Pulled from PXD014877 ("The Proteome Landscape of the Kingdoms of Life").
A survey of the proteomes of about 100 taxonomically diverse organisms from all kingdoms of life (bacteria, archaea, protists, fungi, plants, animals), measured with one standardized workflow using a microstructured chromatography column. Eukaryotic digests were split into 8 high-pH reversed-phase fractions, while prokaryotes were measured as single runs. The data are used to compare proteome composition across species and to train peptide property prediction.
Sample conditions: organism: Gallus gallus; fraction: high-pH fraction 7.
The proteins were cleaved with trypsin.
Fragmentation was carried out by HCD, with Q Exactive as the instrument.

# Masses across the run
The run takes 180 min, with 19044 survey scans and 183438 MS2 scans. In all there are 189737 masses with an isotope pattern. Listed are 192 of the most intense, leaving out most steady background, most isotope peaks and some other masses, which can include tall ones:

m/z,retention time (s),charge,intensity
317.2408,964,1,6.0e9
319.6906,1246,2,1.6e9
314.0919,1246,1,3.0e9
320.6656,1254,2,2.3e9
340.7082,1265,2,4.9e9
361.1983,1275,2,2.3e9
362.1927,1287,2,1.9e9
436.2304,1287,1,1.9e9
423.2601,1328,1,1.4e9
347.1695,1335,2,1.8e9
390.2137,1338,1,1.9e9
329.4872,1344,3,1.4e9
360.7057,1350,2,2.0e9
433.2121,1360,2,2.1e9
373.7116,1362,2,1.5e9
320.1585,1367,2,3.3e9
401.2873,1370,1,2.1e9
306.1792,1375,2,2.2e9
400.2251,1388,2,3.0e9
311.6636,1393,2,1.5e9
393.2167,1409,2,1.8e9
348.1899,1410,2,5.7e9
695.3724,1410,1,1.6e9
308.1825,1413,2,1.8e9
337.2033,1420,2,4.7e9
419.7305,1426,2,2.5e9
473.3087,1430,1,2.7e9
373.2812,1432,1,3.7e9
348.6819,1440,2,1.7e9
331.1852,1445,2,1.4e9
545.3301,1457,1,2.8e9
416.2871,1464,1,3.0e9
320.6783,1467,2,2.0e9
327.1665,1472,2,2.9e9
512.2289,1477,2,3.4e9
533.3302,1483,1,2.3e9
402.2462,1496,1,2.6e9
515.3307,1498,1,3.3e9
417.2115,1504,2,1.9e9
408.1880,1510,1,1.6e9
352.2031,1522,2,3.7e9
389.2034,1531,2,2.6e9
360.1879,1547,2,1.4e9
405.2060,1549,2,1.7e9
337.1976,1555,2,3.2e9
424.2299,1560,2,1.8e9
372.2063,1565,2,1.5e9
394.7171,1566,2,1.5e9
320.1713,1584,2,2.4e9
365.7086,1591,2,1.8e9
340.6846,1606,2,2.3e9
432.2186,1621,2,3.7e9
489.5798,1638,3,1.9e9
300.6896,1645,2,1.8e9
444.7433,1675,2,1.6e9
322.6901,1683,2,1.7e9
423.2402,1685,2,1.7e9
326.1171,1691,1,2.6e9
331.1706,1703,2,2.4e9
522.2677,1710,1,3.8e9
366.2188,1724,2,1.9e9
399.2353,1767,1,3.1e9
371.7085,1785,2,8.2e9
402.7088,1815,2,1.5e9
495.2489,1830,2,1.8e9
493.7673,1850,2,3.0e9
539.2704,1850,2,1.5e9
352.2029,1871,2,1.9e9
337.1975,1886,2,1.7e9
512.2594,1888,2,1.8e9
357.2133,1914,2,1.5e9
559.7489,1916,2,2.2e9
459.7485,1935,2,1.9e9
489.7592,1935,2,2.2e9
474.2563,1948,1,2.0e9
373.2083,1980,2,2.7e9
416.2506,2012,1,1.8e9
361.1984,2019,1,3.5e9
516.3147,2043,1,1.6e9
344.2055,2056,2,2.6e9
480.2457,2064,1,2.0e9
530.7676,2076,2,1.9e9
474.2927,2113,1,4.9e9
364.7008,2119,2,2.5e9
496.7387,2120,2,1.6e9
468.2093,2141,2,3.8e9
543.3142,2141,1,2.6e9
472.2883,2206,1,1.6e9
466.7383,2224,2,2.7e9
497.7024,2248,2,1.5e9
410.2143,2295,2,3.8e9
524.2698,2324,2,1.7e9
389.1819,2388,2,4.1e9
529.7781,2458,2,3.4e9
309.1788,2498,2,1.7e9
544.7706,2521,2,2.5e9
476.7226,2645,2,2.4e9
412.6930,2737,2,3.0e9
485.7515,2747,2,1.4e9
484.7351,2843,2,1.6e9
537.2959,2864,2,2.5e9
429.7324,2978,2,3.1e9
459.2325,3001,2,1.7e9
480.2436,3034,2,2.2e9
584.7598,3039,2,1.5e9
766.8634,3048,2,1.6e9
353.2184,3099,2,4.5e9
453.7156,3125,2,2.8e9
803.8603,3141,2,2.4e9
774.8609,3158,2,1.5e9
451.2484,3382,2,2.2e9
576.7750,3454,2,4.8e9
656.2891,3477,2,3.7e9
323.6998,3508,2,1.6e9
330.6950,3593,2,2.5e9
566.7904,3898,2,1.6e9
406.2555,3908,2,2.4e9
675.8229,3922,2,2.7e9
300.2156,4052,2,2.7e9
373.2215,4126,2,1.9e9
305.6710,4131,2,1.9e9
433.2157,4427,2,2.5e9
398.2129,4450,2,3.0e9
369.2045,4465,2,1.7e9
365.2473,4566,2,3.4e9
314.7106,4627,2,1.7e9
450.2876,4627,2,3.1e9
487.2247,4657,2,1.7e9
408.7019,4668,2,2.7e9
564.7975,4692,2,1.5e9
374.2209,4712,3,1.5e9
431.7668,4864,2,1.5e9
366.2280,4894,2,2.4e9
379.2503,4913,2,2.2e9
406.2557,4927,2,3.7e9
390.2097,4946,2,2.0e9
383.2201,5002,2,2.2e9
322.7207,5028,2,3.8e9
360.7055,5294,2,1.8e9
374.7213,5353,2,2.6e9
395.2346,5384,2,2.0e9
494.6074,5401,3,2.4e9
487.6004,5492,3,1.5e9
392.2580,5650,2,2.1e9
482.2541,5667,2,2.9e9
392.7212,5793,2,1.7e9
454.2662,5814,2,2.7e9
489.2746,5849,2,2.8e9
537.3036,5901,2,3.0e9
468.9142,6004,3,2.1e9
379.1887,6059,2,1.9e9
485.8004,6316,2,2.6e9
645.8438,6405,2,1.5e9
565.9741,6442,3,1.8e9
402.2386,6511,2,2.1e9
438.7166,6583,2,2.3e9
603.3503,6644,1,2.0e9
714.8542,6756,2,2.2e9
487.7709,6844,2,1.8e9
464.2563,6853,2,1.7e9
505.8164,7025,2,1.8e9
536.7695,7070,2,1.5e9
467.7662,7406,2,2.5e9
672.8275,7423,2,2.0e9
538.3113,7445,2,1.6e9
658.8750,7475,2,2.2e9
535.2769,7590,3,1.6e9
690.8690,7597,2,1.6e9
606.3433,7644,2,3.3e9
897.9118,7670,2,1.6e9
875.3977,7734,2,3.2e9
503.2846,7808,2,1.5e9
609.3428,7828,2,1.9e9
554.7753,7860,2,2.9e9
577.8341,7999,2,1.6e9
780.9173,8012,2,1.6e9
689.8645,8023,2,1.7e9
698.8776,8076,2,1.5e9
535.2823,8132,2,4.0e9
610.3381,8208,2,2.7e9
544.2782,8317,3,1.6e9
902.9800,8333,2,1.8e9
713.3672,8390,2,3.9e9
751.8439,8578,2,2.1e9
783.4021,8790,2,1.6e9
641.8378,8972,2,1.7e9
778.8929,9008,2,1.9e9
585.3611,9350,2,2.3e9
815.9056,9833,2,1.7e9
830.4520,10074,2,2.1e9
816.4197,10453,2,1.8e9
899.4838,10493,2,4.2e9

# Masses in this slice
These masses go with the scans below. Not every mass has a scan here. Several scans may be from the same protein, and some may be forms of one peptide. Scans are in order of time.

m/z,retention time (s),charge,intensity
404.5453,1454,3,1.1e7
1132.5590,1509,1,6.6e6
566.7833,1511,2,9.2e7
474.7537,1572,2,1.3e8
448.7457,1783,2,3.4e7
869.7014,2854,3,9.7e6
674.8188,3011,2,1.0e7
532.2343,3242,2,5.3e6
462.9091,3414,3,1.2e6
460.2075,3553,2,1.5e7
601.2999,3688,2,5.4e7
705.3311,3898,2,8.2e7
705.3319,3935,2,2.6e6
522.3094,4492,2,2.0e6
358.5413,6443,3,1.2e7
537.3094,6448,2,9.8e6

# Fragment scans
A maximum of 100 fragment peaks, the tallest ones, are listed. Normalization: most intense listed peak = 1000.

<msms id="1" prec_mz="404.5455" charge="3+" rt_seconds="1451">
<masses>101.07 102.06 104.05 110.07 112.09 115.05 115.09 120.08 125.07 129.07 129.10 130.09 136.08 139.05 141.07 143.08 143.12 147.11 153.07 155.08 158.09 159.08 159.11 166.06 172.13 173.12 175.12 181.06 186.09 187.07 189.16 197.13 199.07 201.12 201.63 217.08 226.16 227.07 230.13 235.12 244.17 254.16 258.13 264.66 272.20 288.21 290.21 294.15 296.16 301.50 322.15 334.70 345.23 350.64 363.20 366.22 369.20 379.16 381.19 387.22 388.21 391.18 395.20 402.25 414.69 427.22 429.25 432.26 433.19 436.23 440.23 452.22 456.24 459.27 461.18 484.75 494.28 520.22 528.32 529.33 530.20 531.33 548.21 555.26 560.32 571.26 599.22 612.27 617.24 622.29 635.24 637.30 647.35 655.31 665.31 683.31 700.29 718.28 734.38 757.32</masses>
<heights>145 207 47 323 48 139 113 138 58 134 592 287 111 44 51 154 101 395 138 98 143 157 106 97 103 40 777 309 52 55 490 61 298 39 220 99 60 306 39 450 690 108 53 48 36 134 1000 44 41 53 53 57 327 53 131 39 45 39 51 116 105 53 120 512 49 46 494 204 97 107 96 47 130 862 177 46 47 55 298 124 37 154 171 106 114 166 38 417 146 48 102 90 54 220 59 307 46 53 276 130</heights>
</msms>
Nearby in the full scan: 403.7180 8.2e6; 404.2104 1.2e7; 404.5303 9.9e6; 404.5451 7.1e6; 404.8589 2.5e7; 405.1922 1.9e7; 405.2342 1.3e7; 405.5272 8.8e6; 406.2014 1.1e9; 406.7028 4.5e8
Peak annotations:
101.07: imm Q
102.06: imm E
112.09: imm R-NH3
129.10: y1-H2O
130.09: y1-NH3
147.11: y1
226.16: y2-H2O
244.17: y2
254.16: b2
264.66: y5 2+
294.15: b3-NH3
429.25: y4
440.23: b4
528.32: y5
555.26: b5
612.27: b6
655.31: a7
665.31: b7-H2O
683.31: b7
Sequence: RPGEDGAVGQPK isolated at M+1
Match confidence: 99%
Close rivals: none

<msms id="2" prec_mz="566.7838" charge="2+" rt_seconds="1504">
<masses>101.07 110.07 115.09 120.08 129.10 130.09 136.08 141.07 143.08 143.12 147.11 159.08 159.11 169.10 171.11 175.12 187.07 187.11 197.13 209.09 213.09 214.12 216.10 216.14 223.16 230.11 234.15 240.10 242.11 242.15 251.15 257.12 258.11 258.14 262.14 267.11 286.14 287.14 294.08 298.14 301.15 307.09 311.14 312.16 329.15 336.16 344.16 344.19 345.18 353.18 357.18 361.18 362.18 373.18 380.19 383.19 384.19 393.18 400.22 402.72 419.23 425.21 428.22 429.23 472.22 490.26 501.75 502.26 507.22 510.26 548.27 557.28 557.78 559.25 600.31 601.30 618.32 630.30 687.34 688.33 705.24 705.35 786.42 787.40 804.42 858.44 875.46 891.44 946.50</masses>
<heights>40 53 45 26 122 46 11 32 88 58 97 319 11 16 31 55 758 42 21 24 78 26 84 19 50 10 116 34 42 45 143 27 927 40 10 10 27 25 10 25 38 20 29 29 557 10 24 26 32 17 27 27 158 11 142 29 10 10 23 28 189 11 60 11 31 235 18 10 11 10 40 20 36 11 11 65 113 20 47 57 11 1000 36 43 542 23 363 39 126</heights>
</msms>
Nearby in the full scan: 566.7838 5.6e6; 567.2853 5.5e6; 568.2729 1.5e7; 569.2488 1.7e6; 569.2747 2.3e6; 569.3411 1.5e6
Peak annotations:
101.07: imm Q
115.09: internal-AA-CO
129.10: y1-H2O
130.09: y1-NH3
143.08: internal-AA
143.12: internal-AV-CO
147.11: y1
159.08: a2
171.11: internal-AV
187.07: b2
214.12: internal-AAA
216.10: internal-SQ
216.14: y2-H2O
230.11: a3
234.15: y2
240.10: b3-H2O
242.15: internal-AAV
257.12: internal-QAG
258.11: b3
258.14: internal-AVS
287.14: internal-SQA
301.15: y6-NH3 2+
311.14: b4-H2O
329.15: b4
344.16: internal-SQAG
344.19: y3-H2O
345.18: y3-NH3
353.18: y7 2+
400.22: a5
402.72: y8 2+
419.23: y4
428.22: b5
429.23: y9-H2O 2+
490.26: y5
557.78: parent-H2O 2+
600.31: y6-H2O
601.30: y6-NH3
618.32: y6
687.34: y7-H2O
688.33: y7-NH3
705.35: y7
787.40: y8-NH3
804.42: y8
858.44: y9-NH3
875.46: y9
946.50: y10
Sequence: DAAAVSQAGQSK
Match confidence: 99%
Close rivals: none

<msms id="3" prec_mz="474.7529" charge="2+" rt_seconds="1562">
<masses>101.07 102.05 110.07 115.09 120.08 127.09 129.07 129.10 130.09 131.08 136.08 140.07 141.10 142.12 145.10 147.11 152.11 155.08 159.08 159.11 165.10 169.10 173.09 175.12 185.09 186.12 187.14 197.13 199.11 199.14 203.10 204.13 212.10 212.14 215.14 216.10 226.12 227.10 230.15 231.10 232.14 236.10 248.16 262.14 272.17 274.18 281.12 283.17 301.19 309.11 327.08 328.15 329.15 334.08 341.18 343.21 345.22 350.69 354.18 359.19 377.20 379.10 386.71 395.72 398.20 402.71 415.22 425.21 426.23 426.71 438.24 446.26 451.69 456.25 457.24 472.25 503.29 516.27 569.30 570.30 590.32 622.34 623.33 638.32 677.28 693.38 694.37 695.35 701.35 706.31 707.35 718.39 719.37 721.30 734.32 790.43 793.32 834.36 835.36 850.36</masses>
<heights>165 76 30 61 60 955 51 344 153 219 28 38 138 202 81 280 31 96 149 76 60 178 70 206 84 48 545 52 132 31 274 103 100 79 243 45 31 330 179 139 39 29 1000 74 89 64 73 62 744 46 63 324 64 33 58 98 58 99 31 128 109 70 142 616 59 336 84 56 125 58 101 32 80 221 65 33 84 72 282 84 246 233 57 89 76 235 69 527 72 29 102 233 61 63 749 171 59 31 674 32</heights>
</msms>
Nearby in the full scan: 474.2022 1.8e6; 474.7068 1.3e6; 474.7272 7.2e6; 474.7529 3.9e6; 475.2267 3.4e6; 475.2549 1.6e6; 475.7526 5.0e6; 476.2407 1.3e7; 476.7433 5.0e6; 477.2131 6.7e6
Peak annotations:
129.10: y1-H2O
130.09: y1-NH3
131.08: a2
147.11: y1
159.08: b2
230.15: y2-H2O
248.16: y2
341.18: internal-APAT
359.19: internal-ATSV
386.71: y8-H2O 2+
395.72: y8 2+
456.25: internal-PATSV
622.34: y6
693.38: y7
701.35: b8
790.43: y8
Sequence: SAPATSVSTK
Match confidence: 65%
Close rivals: none

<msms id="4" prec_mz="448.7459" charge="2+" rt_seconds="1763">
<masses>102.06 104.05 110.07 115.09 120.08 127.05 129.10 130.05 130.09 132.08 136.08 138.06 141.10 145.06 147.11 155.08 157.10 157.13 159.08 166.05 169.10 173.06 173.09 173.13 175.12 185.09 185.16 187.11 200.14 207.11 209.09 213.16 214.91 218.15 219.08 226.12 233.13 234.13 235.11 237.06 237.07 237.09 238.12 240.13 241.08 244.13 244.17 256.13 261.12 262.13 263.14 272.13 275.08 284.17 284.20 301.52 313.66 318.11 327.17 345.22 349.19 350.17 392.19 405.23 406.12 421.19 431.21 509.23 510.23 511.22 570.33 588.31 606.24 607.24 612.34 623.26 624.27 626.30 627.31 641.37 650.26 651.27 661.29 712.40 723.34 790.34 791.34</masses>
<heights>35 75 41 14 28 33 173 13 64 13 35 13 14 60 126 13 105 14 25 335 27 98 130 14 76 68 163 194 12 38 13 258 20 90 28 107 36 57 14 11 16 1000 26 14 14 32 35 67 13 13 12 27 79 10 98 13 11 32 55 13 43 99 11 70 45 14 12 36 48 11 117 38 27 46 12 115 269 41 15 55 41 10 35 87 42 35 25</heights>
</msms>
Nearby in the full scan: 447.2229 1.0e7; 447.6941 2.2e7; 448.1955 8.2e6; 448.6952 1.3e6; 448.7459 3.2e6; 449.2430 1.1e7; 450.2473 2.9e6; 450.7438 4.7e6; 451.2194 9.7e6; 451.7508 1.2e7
Peak annotations:
129.10: y1-H2O
130.09: y1-NH3
147.11: y1
157.10: a2
185.09: b2
238.12: b3-H2O
244.17: y2
256.13: b3
327.17: b4
345.22: y3
405.23: y8 2+
570.33: y5
641.37: y6
712.40: y7
Sequence: SPAAPQTPK
Match confidence: 99%
Close rivals: none
Apparently also in the isolation window: DGVNC(cam)MAK, 2+, precursor 447.69. Ions: b2 173.06, y2 218.15, b3 272.13, y3 349.19, y4 509.23, y5 623.26

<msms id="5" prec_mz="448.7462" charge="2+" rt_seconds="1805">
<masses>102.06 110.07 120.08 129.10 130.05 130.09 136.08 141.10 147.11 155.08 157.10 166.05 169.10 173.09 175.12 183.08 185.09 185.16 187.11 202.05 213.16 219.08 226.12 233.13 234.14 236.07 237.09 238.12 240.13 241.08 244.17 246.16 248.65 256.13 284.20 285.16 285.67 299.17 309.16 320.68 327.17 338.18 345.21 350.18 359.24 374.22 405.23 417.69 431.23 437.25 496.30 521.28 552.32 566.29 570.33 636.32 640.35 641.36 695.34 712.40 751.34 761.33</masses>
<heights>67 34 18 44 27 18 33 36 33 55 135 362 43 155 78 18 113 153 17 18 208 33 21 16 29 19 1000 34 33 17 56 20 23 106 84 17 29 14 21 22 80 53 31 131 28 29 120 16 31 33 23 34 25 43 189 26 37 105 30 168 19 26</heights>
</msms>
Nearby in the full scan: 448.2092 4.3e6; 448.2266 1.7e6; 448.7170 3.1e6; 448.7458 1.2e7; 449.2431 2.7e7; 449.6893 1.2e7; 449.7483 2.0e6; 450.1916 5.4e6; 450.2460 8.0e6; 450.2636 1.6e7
The same precursor as scan 4. Recurring here: that scan's b4, y1, y2, y3, y5, y6, y7 and y8 2+.
Peak annotations:
129.10: y1-H2O
130.09: y1-NH3
147.11: y1
157.10: a2
185.09: b2
238.12: b3-H2O
240.13: internal-PAA
244.17: y2
256.13: b3
285.67: y5 2+
299.17: a4
309.16: b4-H2O
327.17: b4
345.21: y3
405.23: y8 2+
552.32: y5-H2O
566.29: internal-PAAPQT
570.33: y5
641.36: y6
712.40: y7
Sequence: SPAAPQTPK
Match confidence: 99%
Close rivals: none

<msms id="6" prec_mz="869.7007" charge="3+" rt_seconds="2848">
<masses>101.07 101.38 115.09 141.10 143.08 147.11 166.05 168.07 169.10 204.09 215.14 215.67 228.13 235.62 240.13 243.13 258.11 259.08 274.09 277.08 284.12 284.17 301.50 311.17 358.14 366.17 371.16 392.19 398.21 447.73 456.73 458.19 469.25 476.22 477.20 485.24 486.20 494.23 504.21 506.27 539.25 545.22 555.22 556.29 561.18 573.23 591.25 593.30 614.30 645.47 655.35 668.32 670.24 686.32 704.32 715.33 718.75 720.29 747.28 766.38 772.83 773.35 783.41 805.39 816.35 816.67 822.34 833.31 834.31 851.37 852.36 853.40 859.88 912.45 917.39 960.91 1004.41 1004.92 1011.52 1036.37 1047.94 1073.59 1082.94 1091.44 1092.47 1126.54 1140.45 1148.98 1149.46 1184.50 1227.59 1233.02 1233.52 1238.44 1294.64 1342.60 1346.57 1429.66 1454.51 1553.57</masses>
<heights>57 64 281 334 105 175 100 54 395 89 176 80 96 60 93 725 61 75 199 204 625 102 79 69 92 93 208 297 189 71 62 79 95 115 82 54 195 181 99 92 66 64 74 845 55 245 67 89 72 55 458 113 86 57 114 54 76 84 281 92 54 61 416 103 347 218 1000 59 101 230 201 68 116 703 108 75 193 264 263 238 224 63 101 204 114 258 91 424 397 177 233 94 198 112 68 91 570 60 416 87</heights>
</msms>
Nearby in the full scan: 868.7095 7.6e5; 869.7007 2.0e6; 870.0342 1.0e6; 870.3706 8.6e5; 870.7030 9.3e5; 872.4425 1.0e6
Peak annotations:
101.07: imm Q
115.09: a2
141.10: internal-AP-CO
143.08: b2
147.11: y1
169.10: internal-AP
228.13: internal-QV
240.13: b3
258.11: internal-EQ
284.12: internal-PAD
284.17: y2
311.17: b4
371.16: internal-PADS
398.21: y3
447.73: y8-H2O 2+
456.73: y8 2+
458.19: internal-PADSS
469.25: y4
506.27: y9 2+
539.25: y5-NH3
556.29: y5
614.30: y11 2+
655.35: y6
715.33: y13 2+
766.38: y7-NH3
783.41: y7
816.35: y15 2+
822.34: y24 3+
851.37: y16-NH3 2+
859.88: y16 2+
912.45: y8
917.39: y17 2+
960.91: y18 2+
1004.41: y19 2+
1004.92: y19 2+ iso1
1011.52: y9
1047.94: y20 2+
1082.94: y21-NH3 2+
1091.44: y21 2+
1126.54: y10
1140.45: y22-NH3 2+
1148.98: y22 2+
1184.50: y23 2+
1227.59: y11
1233.02: y24 2+
1233.52: y24 2+ iso1
1342.60: y12
1429.66: y13
Sequence: AAPADSSSSDSSDSDTDVEQVSANHK
Match confidence: 99%
Close rivals: none

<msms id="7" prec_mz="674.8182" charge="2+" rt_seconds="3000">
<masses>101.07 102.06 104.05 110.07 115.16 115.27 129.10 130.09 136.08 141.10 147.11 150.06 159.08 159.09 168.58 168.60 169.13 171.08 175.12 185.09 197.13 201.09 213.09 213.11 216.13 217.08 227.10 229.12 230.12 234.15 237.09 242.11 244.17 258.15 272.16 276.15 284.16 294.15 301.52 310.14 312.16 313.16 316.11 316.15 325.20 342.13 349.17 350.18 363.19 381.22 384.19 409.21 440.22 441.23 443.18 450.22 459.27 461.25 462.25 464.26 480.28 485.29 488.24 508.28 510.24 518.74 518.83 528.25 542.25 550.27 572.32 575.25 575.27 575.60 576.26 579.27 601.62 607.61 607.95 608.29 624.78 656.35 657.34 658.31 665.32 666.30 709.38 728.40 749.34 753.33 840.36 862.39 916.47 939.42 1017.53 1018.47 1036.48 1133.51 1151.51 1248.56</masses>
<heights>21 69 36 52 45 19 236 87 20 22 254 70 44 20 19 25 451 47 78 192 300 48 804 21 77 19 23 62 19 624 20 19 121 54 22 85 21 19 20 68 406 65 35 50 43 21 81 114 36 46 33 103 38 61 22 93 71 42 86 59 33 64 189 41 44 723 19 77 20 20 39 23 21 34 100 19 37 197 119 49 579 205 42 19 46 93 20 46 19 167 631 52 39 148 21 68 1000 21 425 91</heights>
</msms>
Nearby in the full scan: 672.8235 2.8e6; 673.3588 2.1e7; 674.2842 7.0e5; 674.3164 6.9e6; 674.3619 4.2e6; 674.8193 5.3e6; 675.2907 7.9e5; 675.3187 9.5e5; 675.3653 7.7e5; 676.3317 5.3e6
Peak annotations:
102.06: imm E
129.10: y1-H2O
130.09: y1-NH3
147.11: y1
169.13: a2
185.09: internal-PD-CO
197.13: b2
213.09: internal-PD
217.08: internal-SE
258.15: y2-H2O
276.15: y2
284.16: a3
294.15: b3-H2O
310.14: internal-PDP
312.16: b3
363.19: y3
381.22: a4
409.21: b4
450.22: y4
480.28: a5
508.28: b5
518.74: y10 2+
576.26: y11 2+
579.27: y5
624.78: y12 2+
665.32: parent-H2O 2+
666.30: y6
753.33: y7
840.36: y8
939.42: y9
1018.47: y10-H2O
1036.48: y10
1133.51: y11-H2O
1151.51: y11
1248.56: y12
Sequence: VPDPVSSSESSEK isolated at M+1
Match confidence: 99%
Close rivals: none

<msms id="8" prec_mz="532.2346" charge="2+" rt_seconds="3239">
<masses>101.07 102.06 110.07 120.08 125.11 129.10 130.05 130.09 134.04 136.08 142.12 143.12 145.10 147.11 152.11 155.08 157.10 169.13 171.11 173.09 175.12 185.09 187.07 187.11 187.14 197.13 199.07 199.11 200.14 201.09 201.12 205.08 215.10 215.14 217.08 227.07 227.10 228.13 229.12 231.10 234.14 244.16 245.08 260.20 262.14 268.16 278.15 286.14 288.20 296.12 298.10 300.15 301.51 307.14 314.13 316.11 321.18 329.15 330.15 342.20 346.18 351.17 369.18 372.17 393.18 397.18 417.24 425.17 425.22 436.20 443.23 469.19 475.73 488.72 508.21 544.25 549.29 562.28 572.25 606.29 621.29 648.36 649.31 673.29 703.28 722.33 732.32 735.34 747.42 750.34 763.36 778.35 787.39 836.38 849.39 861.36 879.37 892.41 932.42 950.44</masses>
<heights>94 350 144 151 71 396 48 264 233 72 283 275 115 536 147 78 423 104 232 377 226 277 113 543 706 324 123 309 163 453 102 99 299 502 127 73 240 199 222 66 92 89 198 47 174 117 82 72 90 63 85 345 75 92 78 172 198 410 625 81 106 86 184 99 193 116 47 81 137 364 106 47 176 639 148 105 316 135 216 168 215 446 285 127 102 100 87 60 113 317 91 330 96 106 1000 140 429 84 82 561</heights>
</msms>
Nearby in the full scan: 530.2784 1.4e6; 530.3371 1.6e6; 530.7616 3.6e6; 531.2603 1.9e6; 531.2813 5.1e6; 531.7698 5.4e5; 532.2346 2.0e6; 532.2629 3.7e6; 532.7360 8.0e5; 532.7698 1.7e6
Peak annotations:
102.06: imm E
129.10: y1-H2O
130.09: y1-NH3
147.11: y1
157.10: a2
185.09: b2
262.14: y2
286.14: a3
296.12: b3-H2O
314.13: b3
393.18: y3
425.17: b4-H2O
488.72: y8 2+
508.21: y4
621.29: y5
732.32: y6-H2O
750.34: y6
861.36: y7-H2O
879.37: y7
Sequence: SPEELDMDK
Match confidence: 99%
Close rivals: none

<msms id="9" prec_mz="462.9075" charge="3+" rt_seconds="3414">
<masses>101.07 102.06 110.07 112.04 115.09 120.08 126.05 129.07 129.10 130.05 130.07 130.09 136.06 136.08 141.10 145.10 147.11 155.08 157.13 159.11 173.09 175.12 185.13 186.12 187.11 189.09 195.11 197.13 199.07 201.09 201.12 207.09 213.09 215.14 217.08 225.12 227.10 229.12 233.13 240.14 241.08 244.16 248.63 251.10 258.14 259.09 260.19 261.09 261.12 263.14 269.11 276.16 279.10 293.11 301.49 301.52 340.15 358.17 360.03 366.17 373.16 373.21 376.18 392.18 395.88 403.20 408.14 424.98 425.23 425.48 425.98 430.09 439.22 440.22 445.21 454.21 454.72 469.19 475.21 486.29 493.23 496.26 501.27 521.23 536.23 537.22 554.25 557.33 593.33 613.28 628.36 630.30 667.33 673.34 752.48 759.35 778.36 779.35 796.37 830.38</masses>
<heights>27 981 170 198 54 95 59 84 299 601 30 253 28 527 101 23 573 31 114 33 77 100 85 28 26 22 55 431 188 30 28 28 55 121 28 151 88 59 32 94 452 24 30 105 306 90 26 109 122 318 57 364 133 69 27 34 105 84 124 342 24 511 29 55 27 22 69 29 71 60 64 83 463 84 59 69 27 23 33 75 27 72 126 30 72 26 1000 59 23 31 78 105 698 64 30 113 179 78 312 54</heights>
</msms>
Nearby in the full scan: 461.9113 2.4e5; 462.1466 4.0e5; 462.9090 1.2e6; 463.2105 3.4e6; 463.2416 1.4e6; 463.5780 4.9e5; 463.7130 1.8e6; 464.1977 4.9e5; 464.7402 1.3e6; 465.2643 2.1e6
Peak annotations:
102.06: imm E
129.10: y1-H2O
130.07: y2-NH3 2+
130.09: y1-NH3
141.10: b2-H2O 2+
147.11: y1
187.11: y3 2+
258.14: y2-H2O
276.16: y2
373.21: y3
486.29: y4
501.27: b4
557.33: y5
613.28: b5-NH3
628.36: y6
630.30: b5
759.35: b6
830.38: b7
Sequence: K(cam)LSDEEAAIPEK
Match confidence: 45%
Close rivals: (cam)-KLSDEEAAIPEK - 30%

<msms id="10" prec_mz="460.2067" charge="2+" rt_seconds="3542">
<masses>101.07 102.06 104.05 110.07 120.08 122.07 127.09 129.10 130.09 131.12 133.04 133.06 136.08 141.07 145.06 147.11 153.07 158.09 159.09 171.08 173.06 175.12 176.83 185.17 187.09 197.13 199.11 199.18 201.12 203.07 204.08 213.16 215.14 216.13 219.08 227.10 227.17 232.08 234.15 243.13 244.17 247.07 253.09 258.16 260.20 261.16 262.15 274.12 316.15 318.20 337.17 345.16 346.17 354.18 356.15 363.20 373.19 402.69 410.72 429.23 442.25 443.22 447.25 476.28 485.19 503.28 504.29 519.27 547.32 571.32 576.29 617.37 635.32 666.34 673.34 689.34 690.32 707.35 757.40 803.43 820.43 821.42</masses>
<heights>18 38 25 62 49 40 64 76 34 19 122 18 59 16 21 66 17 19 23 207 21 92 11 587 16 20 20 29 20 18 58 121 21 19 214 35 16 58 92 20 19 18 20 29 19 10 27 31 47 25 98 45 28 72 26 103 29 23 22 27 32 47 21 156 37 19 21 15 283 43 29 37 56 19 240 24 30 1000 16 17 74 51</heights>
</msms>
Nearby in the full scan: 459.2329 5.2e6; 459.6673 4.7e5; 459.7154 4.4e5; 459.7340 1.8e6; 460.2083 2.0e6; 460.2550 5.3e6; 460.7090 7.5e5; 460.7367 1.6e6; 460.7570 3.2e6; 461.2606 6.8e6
Peak annotations: no ion series assigned
Sequence: none found
A peptide near this m/z would explain some peaks: VIC(cam)ALTSR, 2+, precursor 460.26. Ions: y1 175.12, b2 213.16, y2 262.15, y3 363.20, y4 476.28, y5 547.32, y6 707.35, y7 820.43

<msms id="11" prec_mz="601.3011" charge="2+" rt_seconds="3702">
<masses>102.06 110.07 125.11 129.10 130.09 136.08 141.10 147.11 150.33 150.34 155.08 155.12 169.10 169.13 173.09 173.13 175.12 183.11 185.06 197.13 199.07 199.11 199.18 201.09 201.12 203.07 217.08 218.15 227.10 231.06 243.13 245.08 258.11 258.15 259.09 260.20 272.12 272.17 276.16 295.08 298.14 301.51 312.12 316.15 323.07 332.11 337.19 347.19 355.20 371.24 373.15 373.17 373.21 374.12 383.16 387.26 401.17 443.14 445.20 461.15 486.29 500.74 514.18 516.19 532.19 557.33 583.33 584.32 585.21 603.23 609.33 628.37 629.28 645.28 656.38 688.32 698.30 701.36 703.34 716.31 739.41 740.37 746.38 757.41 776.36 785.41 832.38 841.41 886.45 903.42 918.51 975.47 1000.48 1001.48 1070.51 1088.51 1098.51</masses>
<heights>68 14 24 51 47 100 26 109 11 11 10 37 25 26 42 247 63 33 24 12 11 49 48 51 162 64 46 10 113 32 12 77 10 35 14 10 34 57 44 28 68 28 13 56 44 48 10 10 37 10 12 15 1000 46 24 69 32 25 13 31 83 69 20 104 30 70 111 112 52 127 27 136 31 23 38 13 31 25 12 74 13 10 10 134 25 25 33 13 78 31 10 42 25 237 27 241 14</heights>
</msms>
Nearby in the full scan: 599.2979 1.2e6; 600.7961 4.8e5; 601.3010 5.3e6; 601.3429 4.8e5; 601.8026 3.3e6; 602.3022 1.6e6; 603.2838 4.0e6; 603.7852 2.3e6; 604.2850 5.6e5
Peak annotations:
102.06: imm E
129.10: y1-H2O
130.09: y1-NH3
147.11: y1
173.09: internal-EA-CO
173.13: a2
183.11: b2-H2O
185.06: internal-SD-H2O
199.11: internal-PE-CO
201.09: internal-EA
201.12: b2
203.07: internal-SD
217.08: internal-DE-CO
227.10: internal-PE
245.08: internal-DE
258.15: y2-H2O
259.09: internal-EE
272.12: internal-EAA
276.16: y2
298.14: b3-H2O
316.15: b3
332.11: internal-SDE
355.20: y3-H2O
373.21: y3
374.12: internal-DEE
401.17: internal-EEAA
461.15: internal-SDEE
486.29: y4
557.33: y5
628.37: y6
645.28: b6
688.32: a7
698.30: b7-H2O
716.31: b7
757.41: y7
886.45: y8
1001.48: y9
1070.51: y10-H2O
1088.51: y10
Sequence: LSDEEAAIPEK
Match confidence: 99%
Close rivals: none

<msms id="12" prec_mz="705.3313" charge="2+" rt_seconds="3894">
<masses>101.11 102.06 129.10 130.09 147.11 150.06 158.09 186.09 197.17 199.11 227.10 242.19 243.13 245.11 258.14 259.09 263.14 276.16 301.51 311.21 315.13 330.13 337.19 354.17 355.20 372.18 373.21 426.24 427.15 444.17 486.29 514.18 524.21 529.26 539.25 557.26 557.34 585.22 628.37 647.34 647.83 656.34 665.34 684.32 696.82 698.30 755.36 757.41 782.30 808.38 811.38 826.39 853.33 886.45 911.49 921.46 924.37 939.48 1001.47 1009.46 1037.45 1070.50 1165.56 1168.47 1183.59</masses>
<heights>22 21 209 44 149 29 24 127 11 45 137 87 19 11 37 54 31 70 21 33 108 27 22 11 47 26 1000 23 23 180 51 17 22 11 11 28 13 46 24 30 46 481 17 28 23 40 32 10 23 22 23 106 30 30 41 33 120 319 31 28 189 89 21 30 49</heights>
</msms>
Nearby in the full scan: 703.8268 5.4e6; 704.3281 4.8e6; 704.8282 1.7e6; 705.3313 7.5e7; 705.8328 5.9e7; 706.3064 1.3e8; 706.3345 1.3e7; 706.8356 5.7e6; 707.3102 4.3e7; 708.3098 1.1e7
Compared with scan 11, the neutral mass is about 208.06 Da heavier. Recurring here: that scan's y1, y2, y3, y4, y6, y7, y8 and y9. Moved by the same mass: scan 11's b3 to 524.21 (b4 here), b6 to 853.33 (b7 here), b7 to 924.37 (b8 here).
Peak annotations:
101.11: a1
102.06: imm E
129.10: y1-H2O
130.09: y1-NH3
147.11: y1
199.11: internal-PE-CO
227.10: internal-PE
242.19: b2
258.14: y2-H2O
259.09: internal-EE
276.16: y2
311.21: b3-H3PO4
330.13: internal-EEA
355.20: y3-H2O
373.21: y3
426.24: b4-H3PO4
486.29: y4
524.21: b4
628.37: y6
656.34: parent-H3PO4 2+
684.32: b6-H3PO4
696.82: parent-NH3 2+
755.36: b7-H3PO4
757.41: y7
782.30: b6
826.39: b8-H3PO4
853.33: b7
886.45: y8
924.37: b8
939.48: b9-H3PO4
1001.47: y9
1009.46: a9
1037.45: b9
1070.50: y10-H3PO4
1165.56: b11-H3PO4
1168.47: y10
1183.59: y11-H3PO4
Sequence: KLS(ph)DEEAAIPEK
Match confidence: 99%
Close rivals: none

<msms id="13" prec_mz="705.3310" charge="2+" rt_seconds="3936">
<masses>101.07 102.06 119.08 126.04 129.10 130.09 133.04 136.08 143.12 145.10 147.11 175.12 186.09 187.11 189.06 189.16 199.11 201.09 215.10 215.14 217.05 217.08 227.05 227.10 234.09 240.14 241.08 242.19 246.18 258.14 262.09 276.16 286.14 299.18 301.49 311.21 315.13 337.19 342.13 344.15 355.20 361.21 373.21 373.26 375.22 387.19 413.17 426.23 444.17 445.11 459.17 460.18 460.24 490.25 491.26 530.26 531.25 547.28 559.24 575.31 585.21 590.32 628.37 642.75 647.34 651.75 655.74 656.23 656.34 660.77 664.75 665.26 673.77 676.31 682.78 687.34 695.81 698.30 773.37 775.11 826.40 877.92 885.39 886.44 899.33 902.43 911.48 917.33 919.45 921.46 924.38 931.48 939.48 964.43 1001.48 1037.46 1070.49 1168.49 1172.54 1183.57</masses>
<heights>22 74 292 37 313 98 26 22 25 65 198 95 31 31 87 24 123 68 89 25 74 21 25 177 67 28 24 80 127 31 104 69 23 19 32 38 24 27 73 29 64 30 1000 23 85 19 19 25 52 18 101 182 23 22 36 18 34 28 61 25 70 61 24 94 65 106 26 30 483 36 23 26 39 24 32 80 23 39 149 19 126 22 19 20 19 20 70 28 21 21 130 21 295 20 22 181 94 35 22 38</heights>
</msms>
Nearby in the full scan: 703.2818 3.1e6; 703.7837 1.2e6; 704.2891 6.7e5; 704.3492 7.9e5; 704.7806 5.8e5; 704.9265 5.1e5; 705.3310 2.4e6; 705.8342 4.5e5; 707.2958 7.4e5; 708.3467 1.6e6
The same precursor as scan 12. Recurring here: that scan's b9, y1, y2, y3, y6, y8, y9 and y10.
Peak annotations:
102.06: imm E
129.10: y1-H2O
130.09: y1-NH3
147.11: y1
199.11: internal-PE-CO
201.09: internal-EA
227.10: internal-PE
242.19: b2
258.14: y2-H2O
276.16: y2
311.21: b3-H3PO4
355.20: y3-H2O
373.21: y3
426.23: b4-H3PO4
559.24: b10-NH3 2+
628.37: y6
656.34: parent-H3PO4 2+
826.40: b8-H3PO4
886.44: y8
924.38: b8
939.48: b9-H3PO4
1001.48: y9
1037.46: b9
1070.49: y10-H3PO4
1168.49: y10
1183.57: y11-H3PO4
Sequence: KLS(ph)DEEAAIPEK
Match confidence: 98%
Close rivals: none

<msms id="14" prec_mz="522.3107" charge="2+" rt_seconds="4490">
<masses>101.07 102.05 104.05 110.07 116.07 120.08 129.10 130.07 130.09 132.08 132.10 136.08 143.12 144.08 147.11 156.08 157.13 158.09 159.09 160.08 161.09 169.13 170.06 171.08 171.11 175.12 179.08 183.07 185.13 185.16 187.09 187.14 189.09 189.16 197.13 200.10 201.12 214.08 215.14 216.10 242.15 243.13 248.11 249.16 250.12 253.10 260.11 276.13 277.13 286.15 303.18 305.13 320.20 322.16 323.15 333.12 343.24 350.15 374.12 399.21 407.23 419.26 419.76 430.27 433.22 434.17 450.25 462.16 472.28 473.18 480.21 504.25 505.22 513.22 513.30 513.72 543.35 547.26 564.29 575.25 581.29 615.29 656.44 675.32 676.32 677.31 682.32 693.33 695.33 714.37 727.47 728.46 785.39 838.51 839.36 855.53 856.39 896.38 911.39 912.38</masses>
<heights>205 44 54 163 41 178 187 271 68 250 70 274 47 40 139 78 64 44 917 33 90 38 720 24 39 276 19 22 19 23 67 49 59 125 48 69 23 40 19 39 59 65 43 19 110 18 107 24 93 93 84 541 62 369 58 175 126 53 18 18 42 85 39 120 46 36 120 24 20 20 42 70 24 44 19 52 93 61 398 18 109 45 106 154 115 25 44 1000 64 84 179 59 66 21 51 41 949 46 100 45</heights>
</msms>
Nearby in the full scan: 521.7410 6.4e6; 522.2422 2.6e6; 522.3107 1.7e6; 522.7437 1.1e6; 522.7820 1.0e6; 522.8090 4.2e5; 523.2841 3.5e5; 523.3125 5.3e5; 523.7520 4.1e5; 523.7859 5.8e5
Peak annotations:
101.07: imm Q
129.10: y1-H2O
130.09: y1-NH3
147.11: y1
161.09: a2
171.08: b2-H2O
189.09: b2
343.24: y3
419.26: y8-H2O 2+
419.76: y8-NH3 2+
430.27: y4
513.30: parent-H2O 2+
543.35: y5
656.44: y6
727.47: y7
838.51: y8-NH3
855.53: y8
Sequence: TSQAILSPVK
Match confidence: 90%
Close rivals: none

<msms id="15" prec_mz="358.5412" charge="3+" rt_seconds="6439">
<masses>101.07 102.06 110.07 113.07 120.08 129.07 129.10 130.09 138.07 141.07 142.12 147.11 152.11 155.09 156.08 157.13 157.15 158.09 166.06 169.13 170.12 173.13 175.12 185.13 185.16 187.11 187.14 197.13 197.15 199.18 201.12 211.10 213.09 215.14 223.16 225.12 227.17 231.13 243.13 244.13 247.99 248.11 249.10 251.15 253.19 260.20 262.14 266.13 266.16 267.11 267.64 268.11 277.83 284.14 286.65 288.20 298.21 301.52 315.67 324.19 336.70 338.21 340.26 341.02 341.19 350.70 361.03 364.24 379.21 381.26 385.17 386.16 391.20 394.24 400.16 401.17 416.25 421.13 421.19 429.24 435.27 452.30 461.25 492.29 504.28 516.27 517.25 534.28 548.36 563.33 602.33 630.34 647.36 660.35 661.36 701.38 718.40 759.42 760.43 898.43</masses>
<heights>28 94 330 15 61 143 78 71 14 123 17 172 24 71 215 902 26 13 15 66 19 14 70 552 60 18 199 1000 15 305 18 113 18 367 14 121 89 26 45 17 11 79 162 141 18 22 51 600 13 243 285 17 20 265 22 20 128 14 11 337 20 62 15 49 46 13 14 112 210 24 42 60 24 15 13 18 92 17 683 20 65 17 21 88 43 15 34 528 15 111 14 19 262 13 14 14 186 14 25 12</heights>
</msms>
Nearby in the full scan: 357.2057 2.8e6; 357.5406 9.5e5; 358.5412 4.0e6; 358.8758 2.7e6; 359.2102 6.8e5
Peak annotations:
101.07: imm Q
102.06: a1
110.07: imm H
138.07: y1-H2O
156.08: y1
211.10: y3 2+
215.14: a2
225.12: b2-H2O
243.13: b2
266.13: y2-H2O
267.11: y2-NH3
267.64: y4 2+
277.83: y7 3+
284.14: y2
298.21: internal-LLA
315.67: y5-NH3 2+
324.19: y5 2+
338.21: b3-H2O
364.24: internal-LIH
379.21: internal-IHQ
416.25: y7 2+
421.19: y3
435.27: internal-ALIH
492.29: internal-LIHQ
516.27: y4-H2O
534.28: y4
630.34: y5-NH3
647.36: y5
701.38: y6-NH3
718.40: y6
Sequence: ELLALIHQH
Match confidence: 99%
Close rivals: none

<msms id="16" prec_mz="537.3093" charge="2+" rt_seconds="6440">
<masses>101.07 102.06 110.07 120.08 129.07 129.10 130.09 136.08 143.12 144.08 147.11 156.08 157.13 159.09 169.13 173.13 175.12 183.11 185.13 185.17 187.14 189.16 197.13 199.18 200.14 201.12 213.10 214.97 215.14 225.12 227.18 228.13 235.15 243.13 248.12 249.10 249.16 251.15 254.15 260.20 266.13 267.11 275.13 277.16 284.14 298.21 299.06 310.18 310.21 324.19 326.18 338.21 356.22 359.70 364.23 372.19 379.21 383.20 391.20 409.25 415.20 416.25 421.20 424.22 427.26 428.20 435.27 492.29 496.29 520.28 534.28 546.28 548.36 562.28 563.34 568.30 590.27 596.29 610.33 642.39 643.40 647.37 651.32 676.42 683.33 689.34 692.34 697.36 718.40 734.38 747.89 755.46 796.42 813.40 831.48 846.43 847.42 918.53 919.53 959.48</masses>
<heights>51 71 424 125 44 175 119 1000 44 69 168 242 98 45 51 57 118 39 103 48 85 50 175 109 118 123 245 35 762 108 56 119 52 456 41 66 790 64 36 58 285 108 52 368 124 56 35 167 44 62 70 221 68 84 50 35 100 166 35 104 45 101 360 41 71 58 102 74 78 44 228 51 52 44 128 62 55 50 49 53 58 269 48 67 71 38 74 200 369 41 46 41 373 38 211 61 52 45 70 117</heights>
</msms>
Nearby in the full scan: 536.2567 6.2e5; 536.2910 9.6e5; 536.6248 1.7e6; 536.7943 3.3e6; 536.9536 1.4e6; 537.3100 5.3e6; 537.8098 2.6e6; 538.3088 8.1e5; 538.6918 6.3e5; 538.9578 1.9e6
The same neutral mass as scan 15, in a different charge state and at about the same time. The peaks in common include scan 15's y1, y2, y3, y4, y5, y5 2+, y6 and y7 2+.
Peak annotations:
101.07: imm Q
102.06: a1
110.07: imm H
156.08: y1
215.14: a2
225.12: b2-H2O
243.13: b2
266.13: y2-H2O
267.11: y2-NH3
284.14: y2
298.21: internal-LLA
324.19: y5 2+
338.21: b3-H2O
359.70: y6 2+
364.23: internal-LIH
379.21: internal-IHQ
409.25: b4-H2O
416.25: y7 2+
421.20: y3
427.26: b4
435.27: internal-ALIH
492.29: internal-LIHQ
534.28: y4
647.37: y5
718.40: y6
831.48: y7
Sequence: ELLALIHQH
Match confidence: 99%
Close rivals: none

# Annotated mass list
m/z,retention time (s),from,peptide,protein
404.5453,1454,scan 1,RPGEDGAVGQPK isolated at M+1,TCOF1
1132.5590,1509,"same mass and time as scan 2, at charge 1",DAAAVSQAGQSK,TCOF1
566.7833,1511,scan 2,DAAAVSQAGQSK,TCOF1
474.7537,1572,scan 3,SAPATSVSTK (uncertain),"TCOF1, if the peptide is right"
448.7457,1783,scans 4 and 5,SPAAPQTPK,TCOF1
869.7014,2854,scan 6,AAPADSSSSDSSDSDTDVEQVSANHK,TCOF1
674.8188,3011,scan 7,VPDPVSSSESSEK isolated at M+1,TCOF1
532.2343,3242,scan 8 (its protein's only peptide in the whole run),SPEELDMDK,ZNF704 (rests on one peptide)
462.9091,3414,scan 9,K(cam)LSDEEAAIPEK (only a guess),"TCOF1, if the peptide is right"
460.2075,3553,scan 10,no label,-
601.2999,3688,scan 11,LSDEEAAIPEK,TCOF1
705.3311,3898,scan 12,KLS(ph)DEEAAIPEK,TCOF1
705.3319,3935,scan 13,KLS(ph)DEEAAIPEK,TCOF1
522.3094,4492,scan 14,TSQAILSPVK,TCOF1
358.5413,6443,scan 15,ELLALIHQH,TCOF1
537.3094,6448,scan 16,ELLALIHQH,TCOF1

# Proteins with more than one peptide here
- Scans 1, 2, 4, 5, 6, 7, 11, 12, 13, 14, 15 and 16: 9 peptides of Treacle ribosome biogenesis factor 1 (TCOF1, A0A8V0YL15). These scans cover residues 84-92, 139-150, 153-165, 280-291, 440-449, 809-817, 847-872 and 1013-1024 of its 1106 residues. Scans 3 and 9 may belong here too.